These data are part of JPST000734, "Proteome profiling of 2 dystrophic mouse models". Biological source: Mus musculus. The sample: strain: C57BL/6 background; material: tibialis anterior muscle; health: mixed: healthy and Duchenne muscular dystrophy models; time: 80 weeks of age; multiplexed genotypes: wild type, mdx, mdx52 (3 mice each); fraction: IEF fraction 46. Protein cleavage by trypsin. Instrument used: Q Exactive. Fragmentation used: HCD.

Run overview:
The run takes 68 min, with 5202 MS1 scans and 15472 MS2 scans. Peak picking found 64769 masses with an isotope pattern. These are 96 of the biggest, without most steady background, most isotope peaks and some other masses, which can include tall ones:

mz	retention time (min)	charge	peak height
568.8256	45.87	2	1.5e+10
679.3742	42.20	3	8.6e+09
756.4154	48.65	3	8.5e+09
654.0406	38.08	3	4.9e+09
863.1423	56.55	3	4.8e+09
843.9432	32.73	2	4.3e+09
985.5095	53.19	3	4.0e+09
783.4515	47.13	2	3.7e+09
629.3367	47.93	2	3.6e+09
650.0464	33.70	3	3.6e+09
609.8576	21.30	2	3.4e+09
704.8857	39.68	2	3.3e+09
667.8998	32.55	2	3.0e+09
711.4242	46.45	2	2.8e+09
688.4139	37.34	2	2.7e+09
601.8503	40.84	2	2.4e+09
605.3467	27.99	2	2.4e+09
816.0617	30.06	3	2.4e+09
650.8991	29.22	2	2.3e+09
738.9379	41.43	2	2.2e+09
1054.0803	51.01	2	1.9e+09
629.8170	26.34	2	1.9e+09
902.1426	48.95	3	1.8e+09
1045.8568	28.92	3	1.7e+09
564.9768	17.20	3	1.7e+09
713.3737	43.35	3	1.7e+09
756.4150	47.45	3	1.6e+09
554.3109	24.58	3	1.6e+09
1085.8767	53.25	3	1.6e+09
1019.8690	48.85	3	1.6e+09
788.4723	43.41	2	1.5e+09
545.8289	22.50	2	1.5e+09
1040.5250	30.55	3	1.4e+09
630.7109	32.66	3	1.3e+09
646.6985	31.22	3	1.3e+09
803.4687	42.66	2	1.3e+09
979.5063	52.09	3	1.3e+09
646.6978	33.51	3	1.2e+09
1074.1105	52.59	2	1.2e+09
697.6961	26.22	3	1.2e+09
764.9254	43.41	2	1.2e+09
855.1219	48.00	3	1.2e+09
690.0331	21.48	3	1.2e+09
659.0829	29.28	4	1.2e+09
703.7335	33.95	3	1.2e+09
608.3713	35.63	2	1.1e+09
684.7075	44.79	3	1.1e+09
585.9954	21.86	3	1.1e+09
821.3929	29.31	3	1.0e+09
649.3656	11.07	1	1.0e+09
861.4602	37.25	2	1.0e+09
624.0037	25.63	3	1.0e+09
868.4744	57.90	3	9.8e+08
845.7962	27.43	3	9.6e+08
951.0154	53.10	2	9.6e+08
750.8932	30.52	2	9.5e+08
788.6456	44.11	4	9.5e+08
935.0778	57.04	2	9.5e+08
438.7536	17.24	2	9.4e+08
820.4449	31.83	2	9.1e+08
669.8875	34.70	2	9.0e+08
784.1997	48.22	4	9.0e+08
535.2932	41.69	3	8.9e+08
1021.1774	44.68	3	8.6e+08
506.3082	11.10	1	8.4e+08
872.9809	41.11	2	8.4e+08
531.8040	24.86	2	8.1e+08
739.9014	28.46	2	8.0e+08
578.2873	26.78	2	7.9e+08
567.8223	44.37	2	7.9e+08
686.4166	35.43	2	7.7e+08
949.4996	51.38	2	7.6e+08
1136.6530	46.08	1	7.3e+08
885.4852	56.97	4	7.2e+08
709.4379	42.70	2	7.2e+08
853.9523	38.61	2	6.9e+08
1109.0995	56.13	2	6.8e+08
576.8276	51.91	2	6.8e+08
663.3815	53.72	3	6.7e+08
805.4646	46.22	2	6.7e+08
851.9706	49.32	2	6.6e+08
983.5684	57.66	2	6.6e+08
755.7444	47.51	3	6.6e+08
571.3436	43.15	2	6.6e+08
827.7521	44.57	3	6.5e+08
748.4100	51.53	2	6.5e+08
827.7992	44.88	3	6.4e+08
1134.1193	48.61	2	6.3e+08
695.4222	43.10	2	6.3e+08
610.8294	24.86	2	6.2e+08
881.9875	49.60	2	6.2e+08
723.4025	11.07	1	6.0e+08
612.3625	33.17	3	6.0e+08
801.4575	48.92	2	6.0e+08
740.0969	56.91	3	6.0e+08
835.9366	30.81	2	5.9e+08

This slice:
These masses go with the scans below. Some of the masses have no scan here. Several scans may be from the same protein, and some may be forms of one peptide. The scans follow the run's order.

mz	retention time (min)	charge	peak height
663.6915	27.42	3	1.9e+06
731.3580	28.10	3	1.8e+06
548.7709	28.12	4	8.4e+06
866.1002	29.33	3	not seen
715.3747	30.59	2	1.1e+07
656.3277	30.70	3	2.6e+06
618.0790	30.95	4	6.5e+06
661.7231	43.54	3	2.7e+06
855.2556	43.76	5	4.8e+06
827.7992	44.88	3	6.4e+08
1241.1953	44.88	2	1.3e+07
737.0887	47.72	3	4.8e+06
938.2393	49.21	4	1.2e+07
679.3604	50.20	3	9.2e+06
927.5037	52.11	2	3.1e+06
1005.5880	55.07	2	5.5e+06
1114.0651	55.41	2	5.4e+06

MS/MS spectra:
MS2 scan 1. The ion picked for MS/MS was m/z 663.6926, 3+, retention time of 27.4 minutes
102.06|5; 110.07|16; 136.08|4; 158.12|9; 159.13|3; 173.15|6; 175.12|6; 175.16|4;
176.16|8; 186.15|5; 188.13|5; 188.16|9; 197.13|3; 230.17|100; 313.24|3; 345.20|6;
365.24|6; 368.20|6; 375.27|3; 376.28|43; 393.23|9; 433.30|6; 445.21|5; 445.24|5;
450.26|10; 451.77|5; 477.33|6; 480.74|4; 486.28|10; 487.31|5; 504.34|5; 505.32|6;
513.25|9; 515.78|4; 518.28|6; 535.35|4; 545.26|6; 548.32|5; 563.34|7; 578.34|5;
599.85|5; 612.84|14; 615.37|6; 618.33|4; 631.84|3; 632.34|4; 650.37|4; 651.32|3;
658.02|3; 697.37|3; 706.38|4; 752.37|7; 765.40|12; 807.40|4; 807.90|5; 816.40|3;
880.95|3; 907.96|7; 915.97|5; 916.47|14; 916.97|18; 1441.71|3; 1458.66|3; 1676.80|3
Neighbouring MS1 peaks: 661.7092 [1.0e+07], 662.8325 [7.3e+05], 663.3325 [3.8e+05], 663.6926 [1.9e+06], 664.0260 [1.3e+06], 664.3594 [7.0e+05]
Interpretation: [TMT6plex]-YGISDEC[Carbamidomethyl]K[TMT6plex]SDK[TMT6plex] (0.99)
Protein: Titin (Ttn, A2ASS6)
Fragment assignments: 102.06: immonium E | 136.08: immonium Y | 230.17: cleaved tag | 365.24: a1 | 376.28: y1 | 393.23: b1 | 450.26: b2 | 535.35: a3 | 548.32: y5²⁺ | 563.34: b3 | 578.34: y3 | 612.84: y6²⁺ | 650.37: b4 | 658.02: precursor-NH3³⁺ | 697.37: b8-H2O²⁺ | 706.38: b8²⁺ | 765.40: b5 | 807.40: b10²⁺ | 807.90: b10²⁺+i

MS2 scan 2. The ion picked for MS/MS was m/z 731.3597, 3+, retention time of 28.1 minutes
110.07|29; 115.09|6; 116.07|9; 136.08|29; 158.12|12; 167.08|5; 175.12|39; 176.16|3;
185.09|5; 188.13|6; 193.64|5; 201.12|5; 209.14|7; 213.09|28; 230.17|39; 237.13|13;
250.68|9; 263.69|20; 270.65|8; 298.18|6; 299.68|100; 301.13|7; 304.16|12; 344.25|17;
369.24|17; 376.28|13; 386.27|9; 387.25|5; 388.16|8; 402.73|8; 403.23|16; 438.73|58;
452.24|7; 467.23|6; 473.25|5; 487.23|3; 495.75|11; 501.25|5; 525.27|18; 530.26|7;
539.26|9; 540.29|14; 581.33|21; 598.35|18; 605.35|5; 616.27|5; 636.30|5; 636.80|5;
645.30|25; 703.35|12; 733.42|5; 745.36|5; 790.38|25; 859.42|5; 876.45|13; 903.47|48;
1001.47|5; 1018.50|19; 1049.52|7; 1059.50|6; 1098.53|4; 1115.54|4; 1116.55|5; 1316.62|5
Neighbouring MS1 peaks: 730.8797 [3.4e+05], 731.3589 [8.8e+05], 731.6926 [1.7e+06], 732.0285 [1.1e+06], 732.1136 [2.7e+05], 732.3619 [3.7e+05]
Interpretation: [TMT6plex]-RPDYDGGSPN[Deamidated]LSYHVER (0.99)
Protein: Titin (Ttn, A2ASS6)
Fragment assignments: 110.07: immonium H | 136.08: immonium Y | 167.08: internal SP-H2O | 175.12: y1 | 185.09: internal SP | 193.64: b1²⁺ | 201.12: internal LS | 209.14: internal HV-CO | 213.09: internal PD | 230.17: cleaved tag | 237.13: internal HV | 270.65: y4²⁺ | 299.68: b3²⁺ | 301.13: internal YH | 304.16: y2 | 386.27: b1 | 388.16: internal SYH | 403.23: y3 | 438.73: b5²⁺ | 452.24: y7²⁺ | 467.23: b6²⁺ | 487.23: b7-NH3²⁺ | 495.75: b7²⁺ | 501.25: internal LSYH | 530.26: b8-H2O²⁺ | 539.26: b8²⁺ | 540.29: y4 | 581.33: b3-NH3 | 598.35: b3 | 636.30: b10-H2O²⁺ | 636.80: b10-H2O²⁺+i | 645.30: b10²⁺ | 703.35: y5 | 745.36: b12²⁺ | 790.38: y6 | 859.42: b5-NH3 | 876.45: b5 | 903.47: y7 | 1001.47: y8-NH3 | 1018.50: y8 | 1059.50: b8-H2O | 1115.54: y9 | 1116.55: y9+i | 1316.62: y12

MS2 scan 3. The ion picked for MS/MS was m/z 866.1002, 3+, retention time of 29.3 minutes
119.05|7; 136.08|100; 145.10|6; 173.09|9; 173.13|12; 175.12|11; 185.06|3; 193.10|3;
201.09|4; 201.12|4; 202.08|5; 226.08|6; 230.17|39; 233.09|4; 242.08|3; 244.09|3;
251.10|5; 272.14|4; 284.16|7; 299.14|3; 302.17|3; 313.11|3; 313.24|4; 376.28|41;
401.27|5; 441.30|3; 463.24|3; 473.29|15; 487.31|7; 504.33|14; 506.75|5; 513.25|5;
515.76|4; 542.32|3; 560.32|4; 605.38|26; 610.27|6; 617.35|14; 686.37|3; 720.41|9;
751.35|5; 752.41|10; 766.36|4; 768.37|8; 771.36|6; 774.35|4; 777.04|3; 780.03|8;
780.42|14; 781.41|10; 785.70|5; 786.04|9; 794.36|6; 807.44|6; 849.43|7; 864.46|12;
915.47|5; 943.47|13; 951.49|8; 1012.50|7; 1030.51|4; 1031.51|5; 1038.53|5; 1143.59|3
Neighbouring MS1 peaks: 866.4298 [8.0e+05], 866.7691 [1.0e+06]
Interpretation: K[TMT6plex]DSGYYSLTAENSSGSDTQK[TMT6plex] (0.90); else [TMT6plex]-KDSGYYSLTAENSSGSDTQK[TMT6plex] (0.05)
Protein: Titin (Ttn, A2ASS6)
Fragment assignments for the first candidate: 136.08: immonium Y | 145.10: internal TA-CO | 173.09: internal TA | 173.13: internal SL-CO | 201.09: internal AE | 201.12: internal SL | 202.08: internal NS | 226.08: internal EN-H2O | 230.17: cleaved tag | 233.09: internal YS-H2O | 244.09: internal EN | 251.10: internal YS | 284.16: internal SLT-H2O | 302.17: internal SLT | 376.28: y1 | 463.24: b6-H2O²⁺ | 473.29: b2 | 487.31: y2-NH3 | 504.33: y2 | 506.75: b7-H2O²⁺ | 515.76: b7²⁺ | 542.32: b3-H2O | 560.32: b3 | 605.38: y3 | 617.35: b4 | 720.41: y4 | 807.44: y5 | 864.46: y6 | 915.47: a6 | 943.47: b6 | 951.49: y7 | 1012.50: b7-H2O | 1030.51: b7 | 1038.53: y8 | 1143.59: b8

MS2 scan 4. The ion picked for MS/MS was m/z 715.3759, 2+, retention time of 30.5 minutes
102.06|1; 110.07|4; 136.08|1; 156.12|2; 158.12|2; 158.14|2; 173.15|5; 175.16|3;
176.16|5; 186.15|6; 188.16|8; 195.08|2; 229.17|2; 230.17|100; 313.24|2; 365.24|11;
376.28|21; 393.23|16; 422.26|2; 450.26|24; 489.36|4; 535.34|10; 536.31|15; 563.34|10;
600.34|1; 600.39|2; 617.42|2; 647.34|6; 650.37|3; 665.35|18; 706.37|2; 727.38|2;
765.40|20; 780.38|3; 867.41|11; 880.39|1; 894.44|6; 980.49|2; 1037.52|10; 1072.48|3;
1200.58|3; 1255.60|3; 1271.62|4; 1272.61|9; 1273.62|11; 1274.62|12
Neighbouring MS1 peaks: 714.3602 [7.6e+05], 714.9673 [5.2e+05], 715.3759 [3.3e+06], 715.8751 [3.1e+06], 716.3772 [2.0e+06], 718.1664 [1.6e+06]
Against scan 1, the neutral mass is about 559.32 Da lighter. Recurring here: that scan's b1, b2, b3, b4, b5 and y1.
Interpretation: [TMT6plex]-YGISDEC[Carbamidomethyl]K[TMT6plex] (0.99)
Protein: Titin (Ttn, A2ASS6)
Fragment assignments: 102.06: immonium E | 136.08: immonium Y | 230.17: cleaved tag | 365.24: a1 | 376.28: y1 | 393.23: b1 | 422.26: a2 | 450.26: b2 | 535.34: a3 | 536.31: y2 | 563.34: b3 | 647.34: y3-H2O | 650.37: b4 | 665.35: y3 | 706.37: precursor-H2O²⁺ | 765.40: b5 | 780.38: y4 | 867.41: y5 | 894.44: b6 | 980.49: y6 | 1037.52: y7

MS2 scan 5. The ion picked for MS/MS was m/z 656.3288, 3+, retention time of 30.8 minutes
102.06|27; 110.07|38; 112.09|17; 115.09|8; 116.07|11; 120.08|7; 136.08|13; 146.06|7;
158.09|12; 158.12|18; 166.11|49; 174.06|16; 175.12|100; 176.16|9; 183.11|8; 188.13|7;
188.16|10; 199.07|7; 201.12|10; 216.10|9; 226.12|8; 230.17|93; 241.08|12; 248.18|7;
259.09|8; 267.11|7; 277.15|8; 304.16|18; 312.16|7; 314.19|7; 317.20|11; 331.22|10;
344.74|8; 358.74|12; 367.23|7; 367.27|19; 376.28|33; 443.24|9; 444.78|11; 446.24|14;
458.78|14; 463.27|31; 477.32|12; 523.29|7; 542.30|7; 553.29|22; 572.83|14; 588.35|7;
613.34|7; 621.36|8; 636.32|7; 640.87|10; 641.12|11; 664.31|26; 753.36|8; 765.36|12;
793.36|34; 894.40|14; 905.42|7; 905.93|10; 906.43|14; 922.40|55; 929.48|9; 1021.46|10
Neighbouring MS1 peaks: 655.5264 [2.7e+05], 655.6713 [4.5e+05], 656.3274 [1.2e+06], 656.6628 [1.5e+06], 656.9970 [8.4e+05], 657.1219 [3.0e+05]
Interpretation: [TMT6plex]-SEW[Dioxidation]EEVTNTAVERR (0.90)
Protein: Titin (Ttn, A2ASS6)
Fragment assignments: 102.06: immonium E | 112.09: immonium R-NH3 | 158.09: y1-NH3 | 166.11: y2²⁺ | 175.12: y1 | 230.17: cleaved tag | 314.19: y2-NH3 | 317.20: b1 | 331.22: y2 | 443.24: y3-NH3 | 446.24: b2 | 523.29: y9²⁺ | 542.30: y4-NH3 | 613.34: y5-NH3 | 636.32: a3 | 664.31: b3 | 765.36: a4 | 793.36: b4 | 894.40: a5 | 922.40: b5 | 929.48: y8-NH3 | 1021.46: b6

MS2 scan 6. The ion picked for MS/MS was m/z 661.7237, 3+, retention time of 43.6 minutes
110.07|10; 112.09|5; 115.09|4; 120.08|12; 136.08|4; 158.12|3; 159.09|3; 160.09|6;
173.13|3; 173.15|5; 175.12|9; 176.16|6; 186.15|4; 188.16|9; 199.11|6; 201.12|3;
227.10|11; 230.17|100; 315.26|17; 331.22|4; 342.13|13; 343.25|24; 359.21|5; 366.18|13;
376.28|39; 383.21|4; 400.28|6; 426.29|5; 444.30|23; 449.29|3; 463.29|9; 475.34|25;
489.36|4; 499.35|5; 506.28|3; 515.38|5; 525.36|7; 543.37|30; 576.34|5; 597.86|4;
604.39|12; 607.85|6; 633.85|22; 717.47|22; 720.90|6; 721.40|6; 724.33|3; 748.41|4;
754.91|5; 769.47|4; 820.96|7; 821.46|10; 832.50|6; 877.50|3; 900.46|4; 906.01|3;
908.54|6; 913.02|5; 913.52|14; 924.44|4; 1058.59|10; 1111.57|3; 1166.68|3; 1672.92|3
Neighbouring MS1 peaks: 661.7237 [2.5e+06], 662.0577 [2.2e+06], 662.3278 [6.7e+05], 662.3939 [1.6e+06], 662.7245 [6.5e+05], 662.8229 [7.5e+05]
Interpretation: [TMT6plex]-ITVPERPEDLEVK[TMT6plex] (0.99)
Protein: Titin (Ttn, A2ASS6)
Fragment assignments: 112.09: immonium R-NH3 | 173.13: internal TV-CO | 199.11: internal PE-CO | 201.12: internal TV | 227.10: internal PE | 230.17: cleaved tag | 315.26: a1 | 342.13: internal PED | 343.25: b1 | 376.28: y1 | 383.21: internal PER | 426.29: b2-H2O | 444.30: b2 | 463.29: b6²⁺ | 475.34: y2 | 515.38: a3 | 525.36: b3-H2O | 543.37: b3 | 576.34: b8²⁺ | 604.39: y3 | 607.85: y8²⁺ | 633.85: b9²⁺ | 717.47: y4 | 720.90: y10²⁺ | 721.40: y10²⁺+i | 724.33: internal PERPED | 754.91: b11²⁺ | 769.47: b5 | 820.96: y12²⁺ | 821.46: y12²⁺+i | 832.50: y5 | 908.54: b6-NH3 | 1058.59: y7

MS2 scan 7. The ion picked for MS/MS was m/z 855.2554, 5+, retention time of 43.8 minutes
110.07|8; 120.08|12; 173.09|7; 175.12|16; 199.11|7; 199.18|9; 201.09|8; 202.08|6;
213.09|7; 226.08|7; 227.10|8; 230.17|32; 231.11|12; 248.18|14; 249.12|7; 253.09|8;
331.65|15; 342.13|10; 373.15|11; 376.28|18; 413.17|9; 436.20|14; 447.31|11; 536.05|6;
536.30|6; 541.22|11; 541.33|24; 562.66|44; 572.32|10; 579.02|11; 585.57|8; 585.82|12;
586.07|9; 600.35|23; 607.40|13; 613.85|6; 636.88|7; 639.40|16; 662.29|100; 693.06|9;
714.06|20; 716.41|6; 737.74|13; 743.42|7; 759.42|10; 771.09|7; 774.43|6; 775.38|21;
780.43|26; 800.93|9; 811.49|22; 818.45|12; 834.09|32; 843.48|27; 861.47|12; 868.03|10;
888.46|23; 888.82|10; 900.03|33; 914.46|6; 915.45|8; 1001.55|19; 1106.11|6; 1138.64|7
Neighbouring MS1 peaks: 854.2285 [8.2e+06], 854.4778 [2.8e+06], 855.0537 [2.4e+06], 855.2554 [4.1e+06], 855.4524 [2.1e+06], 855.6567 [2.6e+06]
Interpretation: [TMT6plex]-K[TMT6plex]AM[Oxidation]K[TMT6plex]DGVHDIPEDAQLETAENSSVIIIPEC[Carbamidomethyl]TR with an M+2 precursor (0.90)
Protein: Titin (Ttn, A2ASS6)
Fragment assignments: 110.07: immonium H | 173.09: internal TA | 175.12: y1 | 199.11: internal PE-CO | 201.09: internal AE | 202.08: internal NS | 227.10: internal PE | 230.17: cleaved tag | 253.09: internal HD | 331.65: y5²⁺ | 342.13: internal PED | 413.17: internal PEDA | 436.20: y3 | 541.22: internal PEDAQ | 562.66: b9³⁺ | 600.35: b10³⁺ | 639.40: b5²⁺ | 662.29: y5 | 714.06: b13³⁺ | 737.74: b14³⁺ | 775.38: y6 | 780.43: b15³⁺ | 843.48: b9²⁺ | 888.46: y7 | 900.03: b10²⁺ | 1001.55: y8 | 1106.11: b14²⁺

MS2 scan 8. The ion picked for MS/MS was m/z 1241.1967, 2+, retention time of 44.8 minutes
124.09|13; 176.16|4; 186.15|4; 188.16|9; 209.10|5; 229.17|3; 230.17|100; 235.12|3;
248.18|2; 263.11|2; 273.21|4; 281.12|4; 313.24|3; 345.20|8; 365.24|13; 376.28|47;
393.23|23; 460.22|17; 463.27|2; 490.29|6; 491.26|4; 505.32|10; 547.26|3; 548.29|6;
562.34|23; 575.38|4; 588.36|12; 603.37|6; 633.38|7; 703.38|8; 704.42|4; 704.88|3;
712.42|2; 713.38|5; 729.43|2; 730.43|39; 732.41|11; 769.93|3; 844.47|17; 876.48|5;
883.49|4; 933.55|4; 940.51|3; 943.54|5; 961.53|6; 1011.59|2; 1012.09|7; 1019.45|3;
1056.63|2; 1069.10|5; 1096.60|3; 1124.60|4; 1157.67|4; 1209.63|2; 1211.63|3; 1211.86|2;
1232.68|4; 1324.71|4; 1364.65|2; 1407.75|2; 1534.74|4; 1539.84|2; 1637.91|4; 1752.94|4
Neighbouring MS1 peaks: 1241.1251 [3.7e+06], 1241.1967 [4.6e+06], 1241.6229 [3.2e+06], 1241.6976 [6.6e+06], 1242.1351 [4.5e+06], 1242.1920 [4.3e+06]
Interpretation: [TMT6plex]-DDSGK[TMT6plex]YSLTLVNPAGEK[TMT6plex] (0.99)
Protein: Titin (Ttn, A2ASS6)
Fragment assignments: 230.17: cleaved tag | 345.20: b1 | 376.28: y1 | 460.22: b2 | 505.32: y2 | 547.26: b3 | 562.34: y3 | 633.38: y4 | 712.42: y5-H2O | 713.38: b9²⁺ | 730.43: y5 | 769.93: b10²⁺ | 844.47: y6 | 876.48: b12²⁺ | 933.55: a5 | 943.54: y7 | 961.53: b5 | 1011.59: y15²⁺ | 1056.63: y8 | 1069.10: y16²⁺ | 1096.60: a6 | 1124.60: b6 | 1157.67: y9 | 1211.63: b7 | 1232.68: precursor-NH3²⁺ | 1324.71: b8 | 1407.75: b9-H2O | 1637.91: b11

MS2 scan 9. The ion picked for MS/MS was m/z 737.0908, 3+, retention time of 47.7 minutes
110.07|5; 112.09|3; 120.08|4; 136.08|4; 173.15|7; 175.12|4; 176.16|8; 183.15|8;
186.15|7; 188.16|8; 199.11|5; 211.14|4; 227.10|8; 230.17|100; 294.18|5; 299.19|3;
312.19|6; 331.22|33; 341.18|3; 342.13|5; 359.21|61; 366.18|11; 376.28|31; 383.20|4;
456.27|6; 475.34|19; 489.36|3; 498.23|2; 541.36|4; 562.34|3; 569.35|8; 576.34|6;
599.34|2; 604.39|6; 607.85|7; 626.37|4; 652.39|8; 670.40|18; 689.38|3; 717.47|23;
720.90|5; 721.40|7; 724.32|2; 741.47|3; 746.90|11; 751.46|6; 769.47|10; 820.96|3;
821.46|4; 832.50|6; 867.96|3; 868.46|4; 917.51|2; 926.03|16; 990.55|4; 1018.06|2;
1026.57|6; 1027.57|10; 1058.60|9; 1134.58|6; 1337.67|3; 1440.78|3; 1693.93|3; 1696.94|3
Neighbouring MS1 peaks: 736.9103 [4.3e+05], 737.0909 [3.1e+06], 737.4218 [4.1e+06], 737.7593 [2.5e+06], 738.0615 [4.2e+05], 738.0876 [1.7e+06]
Interpretation: not identified

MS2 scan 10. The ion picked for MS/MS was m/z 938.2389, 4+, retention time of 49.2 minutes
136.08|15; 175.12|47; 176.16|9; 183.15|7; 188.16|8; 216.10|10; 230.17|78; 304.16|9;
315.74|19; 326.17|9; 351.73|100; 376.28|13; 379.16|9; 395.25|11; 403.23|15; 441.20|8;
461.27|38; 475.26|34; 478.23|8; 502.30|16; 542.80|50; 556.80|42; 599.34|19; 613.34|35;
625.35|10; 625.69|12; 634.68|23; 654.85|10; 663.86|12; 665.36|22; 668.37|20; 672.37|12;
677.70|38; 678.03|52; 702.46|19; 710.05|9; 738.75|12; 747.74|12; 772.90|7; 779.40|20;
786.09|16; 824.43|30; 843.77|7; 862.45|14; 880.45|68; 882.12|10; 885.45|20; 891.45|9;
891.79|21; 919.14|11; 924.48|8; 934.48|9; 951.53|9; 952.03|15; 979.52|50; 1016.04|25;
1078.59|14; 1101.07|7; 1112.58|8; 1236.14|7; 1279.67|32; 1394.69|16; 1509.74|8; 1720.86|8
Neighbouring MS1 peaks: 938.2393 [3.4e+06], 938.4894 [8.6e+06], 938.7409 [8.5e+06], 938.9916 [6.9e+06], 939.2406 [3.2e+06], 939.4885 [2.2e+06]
Interpretation: [TMT6plex]-K[TMT6plex]DSC[Carbamidomethyl]YLTW[Dioxidation]K[TMT6plex]EPLDDGGSVVTNYVVER (0.90)
Protein: Titin (Ttn, A2ASS6)
Fragment assignments: 136.08: immonium Y | 175.12: y1 | 216.10: internal TN | 230.17: cleaved tag | 304.16: y2 | 326.17: internal PLD | 351.73: b2²⁺ | 379.16: internal TNY | 395.25: b3²⁺ | 403.23: y3 | 441.20: internal PLDD | 475.26: b4²⁺ | 478.23: internal VTNY | 502.30: y4 | 556.80: b5²⁺ | 613.34: b6²⁺ | 634.68: b9³⁺ | 654.85: b7-H2O²⁺ | 663.86: b7²⁺ | 665.36: y5 | 677.70: b10³⁺ | 678.03: b10³⁺+i | 702.46: b2 | 710.05: b11³⁺ | 747.74: b12³⁺ | 772.90: b8²⁺ | 779.40: y6 | 786.09: b13³⁺ | 824.43: b14³⁺ | 862.45: b16³⁺ | 880.45: y7 | 891.45: b17³⁺ | 891.79: b17³⁺+i | 924.48: b18³⁺ | 934.48: y22³⁺ | 951.53: b9²⁺ | 952.03: b9²⁺+i | 979.52: y8 | 1016.04: b10²⁺ | 1078.59: y9 | 1112.58: b5 | 1236.14: b14²⁺ | 1279.67: y12 | 1394.69: y13

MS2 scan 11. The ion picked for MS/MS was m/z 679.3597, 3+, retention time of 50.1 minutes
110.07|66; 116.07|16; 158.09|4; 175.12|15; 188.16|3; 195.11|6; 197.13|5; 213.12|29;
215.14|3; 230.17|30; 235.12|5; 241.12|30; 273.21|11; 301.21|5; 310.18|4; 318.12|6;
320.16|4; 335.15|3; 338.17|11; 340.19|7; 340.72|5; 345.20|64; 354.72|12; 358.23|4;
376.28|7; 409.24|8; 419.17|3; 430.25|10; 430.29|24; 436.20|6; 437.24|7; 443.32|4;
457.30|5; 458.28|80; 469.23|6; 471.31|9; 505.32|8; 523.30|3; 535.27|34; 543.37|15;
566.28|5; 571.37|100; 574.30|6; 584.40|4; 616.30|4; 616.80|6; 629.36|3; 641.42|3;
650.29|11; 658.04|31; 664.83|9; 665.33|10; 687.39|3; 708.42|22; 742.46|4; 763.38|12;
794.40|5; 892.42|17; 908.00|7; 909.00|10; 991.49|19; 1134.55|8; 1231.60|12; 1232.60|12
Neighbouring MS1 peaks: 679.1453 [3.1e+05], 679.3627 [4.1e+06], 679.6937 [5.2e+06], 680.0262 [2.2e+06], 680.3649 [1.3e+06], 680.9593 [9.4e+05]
Interpretation: [TMT6plex]-DILHPPE[Methyl]VELDVTC[Carbamidomethyl]R (0.90)
Protein: Titin (Ttn, A2ASS6)
Fragment assignments: 110.07: immonium H | 158.09: y1-NH3 | 175.12: y1 | 195.11: internal PP | 213.12: internal PE[Methyl]-CO | 230.17: cleaved tag | 235.12: internal HP | 241.12: internal PE[Methyl] | 318.12: y2-NH3 | 320.16: internal PPE[Methyl]-H2O | 335.15: y2 | 338.17: internal PPE[Methyl] | 340.19: internal PE[Methyl]V | 345.20: b1 | 354.72: b4²⁺ | 419.17: y3-NH3 | 430.29: a2 | 436.20: y3 | 437.24: internal PPE[Methyl]V | 458.28: b2 | 469.23: internal PE[Methyl]VE | 523.30: b7²⁺ | 535.27: y4 | 543.37: a3 | 566.28: internal PPE[Methyl]VE | 571.37: b3 | 616.30: y10²⁺ | 616.80: y10²⁺+i | 650.29: y5 | 664.83: y11²⁺ | 665.33: y11²⁺+i | 708.42: b4 | 763.38: y6 | 892.42: y7 | 991.49: y8 | 1134.55: y9 | 1231.60: y10 | 1232.60: y10+i

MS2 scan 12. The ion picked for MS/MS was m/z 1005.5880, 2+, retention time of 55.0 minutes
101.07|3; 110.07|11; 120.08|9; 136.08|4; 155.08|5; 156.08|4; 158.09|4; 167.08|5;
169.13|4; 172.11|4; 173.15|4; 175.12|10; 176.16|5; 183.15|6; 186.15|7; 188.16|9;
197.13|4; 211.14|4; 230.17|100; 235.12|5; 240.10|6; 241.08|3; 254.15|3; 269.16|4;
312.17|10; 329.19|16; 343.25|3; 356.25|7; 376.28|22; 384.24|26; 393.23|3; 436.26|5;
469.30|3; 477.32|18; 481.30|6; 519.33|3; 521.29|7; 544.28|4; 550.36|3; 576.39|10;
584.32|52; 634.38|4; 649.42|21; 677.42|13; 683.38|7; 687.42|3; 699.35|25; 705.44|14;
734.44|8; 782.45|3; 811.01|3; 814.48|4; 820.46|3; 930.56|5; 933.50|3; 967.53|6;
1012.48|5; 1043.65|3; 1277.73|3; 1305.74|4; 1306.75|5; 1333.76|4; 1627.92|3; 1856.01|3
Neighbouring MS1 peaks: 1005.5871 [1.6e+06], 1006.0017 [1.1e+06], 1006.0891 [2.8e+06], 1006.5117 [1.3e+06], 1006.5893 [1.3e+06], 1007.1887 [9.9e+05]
Interpretation: [TMT6plex]-PGPPVGPVIFDEVTK[TMT6plex] (0.99)
Protein: Titin (Ttn, A2ASS6)
Fragment assignments: 120.08: immonium F | 230.17: cleaved tag | 254.15: internal PVG | 356.25: a2 | 376.28: y1 | 384.24: b2 | 477.32: y2 | 481.30: b3 | 576.39: y3 | 649.42: a5 | 677.42: b5 | 687.42: y4-H2O | 705.44: y4 | 734.44: b6 | 820.46: y5 | 930.56: b8 | 967.53: y6 | 1043.65: b9 | 1305.74: b11 | 1306.75: b11+i | 1333.76: y10

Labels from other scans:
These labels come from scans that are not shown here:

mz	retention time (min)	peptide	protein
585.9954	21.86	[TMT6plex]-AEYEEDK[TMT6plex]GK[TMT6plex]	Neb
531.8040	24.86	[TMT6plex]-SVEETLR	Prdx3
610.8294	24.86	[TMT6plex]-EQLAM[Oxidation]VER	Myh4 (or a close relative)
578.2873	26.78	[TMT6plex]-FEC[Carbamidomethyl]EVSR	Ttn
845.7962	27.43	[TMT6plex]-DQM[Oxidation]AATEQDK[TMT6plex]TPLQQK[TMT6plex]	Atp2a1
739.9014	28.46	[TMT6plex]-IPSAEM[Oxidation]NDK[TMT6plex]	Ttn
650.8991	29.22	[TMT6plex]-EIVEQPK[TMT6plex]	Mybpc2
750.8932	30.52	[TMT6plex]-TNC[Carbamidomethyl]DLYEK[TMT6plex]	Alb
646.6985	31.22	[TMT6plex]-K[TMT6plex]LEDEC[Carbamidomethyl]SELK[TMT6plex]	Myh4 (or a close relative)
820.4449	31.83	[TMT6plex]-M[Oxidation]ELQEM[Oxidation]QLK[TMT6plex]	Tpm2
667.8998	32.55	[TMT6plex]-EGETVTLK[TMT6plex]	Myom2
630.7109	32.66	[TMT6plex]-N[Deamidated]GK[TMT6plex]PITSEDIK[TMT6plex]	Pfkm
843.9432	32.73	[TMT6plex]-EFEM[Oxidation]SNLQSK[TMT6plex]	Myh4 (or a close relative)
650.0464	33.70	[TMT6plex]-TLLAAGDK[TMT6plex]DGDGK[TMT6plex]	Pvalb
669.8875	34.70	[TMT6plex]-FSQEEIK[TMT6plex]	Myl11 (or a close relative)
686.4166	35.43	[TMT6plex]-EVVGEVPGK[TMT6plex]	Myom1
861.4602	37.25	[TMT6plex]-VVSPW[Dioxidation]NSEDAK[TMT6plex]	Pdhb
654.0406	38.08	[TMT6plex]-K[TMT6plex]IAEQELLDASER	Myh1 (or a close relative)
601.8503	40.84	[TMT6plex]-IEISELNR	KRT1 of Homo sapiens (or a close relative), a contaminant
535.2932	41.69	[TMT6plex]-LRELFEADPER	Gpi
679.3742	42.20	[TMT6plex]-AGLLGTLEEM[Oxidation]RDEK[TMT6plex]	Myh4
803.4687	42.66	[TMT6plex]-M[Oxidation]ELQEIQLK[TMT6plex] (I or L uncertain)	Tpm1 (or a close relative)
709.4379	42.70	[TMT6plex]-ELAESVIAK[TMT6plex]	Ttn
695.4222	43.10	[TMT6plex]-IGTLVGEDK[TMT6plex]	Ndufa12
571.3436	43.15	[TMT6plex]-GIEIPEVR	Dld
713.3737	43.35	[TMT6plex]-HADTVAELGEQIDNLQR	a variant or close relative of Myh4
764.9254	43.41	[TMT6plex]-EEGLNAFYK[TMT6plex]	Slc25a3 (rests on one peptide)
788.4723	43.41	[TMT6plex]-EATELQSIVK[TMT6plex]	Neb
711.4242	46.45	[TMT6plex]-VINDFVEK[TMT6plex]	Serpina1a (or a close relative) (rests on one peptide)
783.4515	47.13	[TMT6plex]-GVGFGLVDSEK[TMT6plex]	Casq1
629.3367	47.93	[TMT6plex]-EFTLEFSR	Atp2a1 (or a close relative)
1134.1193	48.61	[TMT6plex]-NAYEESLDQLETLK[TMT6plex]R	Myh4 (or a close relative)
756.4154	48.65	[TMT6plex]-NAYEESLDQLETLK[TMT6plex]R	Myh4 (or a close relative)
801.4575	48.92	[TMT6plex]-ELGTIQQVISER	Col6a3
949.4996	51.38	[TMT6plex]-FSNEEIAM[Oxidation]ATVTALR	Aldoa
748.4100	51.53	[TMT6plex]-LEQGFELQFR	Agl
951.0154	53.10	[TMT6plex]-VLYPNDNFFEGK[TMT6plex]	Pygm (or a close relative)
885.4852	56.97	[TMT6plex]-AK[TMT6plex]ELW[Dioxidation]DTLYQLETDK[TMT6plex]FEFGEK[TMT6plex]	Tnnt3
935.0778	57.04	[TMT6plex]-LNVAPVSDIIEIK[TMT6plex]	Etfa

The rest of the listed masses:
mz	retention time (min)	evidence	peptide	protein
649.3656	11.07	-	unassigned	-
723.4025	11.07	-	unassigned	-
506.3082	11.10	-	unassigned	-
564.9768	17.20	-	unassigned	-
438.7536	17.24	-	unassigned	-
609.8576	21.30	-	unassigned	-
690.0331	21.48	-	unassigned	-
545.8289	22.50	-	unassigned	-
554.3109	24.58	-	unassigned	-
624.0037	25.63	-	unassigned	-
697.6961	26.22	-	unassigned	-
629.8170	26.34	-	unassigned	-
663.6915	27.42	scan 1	[TMT6plex]-YGISDEC[Carbamidomethyl]K[TMT6plex]SDK[TMT6plex]	Ttn
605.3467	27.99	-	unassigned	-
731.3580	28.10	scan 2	[TMT6plex]-RPDYDGGSPN[Deamidated]LSYHVER	Ttn
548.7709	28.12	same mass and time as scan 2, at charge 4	[TMT6plex]-RPDYDGGSPN[Deamidated]LSYHVER	Ttn
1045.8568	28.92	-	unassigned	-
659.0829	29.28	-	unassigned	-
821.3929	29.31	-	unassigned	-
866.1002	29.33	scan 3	K[TMT6plex]DSGYYSLTAENSSGSDTQK[TMT6plex] (site uncertain)	Ttn
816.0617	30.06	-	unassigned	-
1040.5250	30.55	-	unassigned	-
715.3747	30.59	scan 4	[TMT6plex]-YGISDEC[Carbamidomethyl]K[TMT6plex]	Ttn
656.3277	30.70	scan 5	[TMT6plex]-SEW[Dioxidation]EEVTNTAVERR	Ttn
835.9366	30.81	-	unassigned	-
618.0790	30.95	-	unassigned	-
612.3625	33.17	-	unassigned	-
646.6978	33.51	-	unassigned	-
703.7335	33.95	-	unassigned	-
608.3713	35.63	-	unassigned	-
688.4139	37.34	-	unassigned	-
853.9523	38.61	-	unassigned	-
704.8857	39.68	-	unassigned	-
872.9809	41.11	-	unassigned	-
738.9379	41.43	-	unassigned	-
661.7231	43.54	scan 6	[TMT6plex]-ITVPERPEDLEVK[TMT6plex]	Ttn
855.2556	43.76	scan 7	[TMT6plex]-K[TMT6plex]AM[Oxidation]K[TMT6plex]DGVHDIPEDAQLETAENSSVIIIPEC[Carbamidomethyl]TR with an M+2 precursor	Ttn
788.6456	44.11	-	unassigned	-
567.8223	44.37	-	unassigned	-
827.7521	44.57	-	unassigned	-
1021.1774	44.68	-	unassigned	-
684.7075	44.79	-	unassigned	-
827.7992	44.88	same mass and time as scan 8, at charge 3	[TMT6plex]-DDSGK[TMT6plex]YSLTLVNPAGEK[TMT6plex]	Ttn
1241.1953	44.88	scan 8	[TMT6plex]-DDSGK[TMT6plex]YSLTLVNPAGEK[TMT6plex]	Ttn
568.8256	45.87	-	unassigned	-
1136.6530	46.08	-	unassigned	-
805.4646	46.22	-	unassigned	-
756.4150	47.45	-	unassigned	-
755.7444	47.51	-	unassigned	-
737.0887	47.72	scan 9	unassigned	-
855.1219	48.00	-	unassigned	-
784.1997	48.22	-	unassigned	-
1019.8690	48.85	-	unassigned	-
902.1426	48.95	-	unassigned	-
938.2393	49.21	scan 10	[TMT6plex]-K[TMT6plex]DSC[Carbamidomethyl]YLTW[Dioxidation]K[TMT6plex]EPLDDGGSVVTNYVVER	Ttn
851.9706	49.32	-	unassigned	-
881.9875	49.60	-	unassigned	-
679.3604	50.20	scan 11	[TMT6plex]-DILHPPE[Methyl]VELDVTC[Carbamidomethyl]R	Ttn
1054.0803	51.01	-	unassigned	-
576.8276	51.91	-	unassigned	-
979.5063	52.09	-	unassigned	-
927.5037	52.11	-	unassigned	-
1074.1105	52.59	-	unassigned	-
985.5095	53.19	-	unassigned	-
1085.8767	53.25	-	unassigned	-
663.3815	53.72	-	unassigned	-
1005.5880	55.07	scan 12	[TMT6plex]-PGPPVGPVIFDEVTK[TMT6plex]	Ttn
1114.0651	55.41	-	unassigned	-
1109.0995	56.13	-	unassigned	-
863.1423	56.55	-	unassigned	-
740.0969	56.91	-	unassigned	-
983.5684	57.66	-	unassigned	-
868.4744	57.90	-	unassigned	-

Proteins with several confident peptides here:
- Scans 1, 2, 3, 4, 5, 6, 7, 8, 10, 11 and 12: 11 peptides of Titin (Ttn, A2ASS6). These scans cover residues 17333-17346, 17368-17378, 17641-17672, 18503-18515, 18701-18715, 19112-19137, 19690-19704, 19912-19928, 20460-20476 and 20753-20772 of its 35213 residues.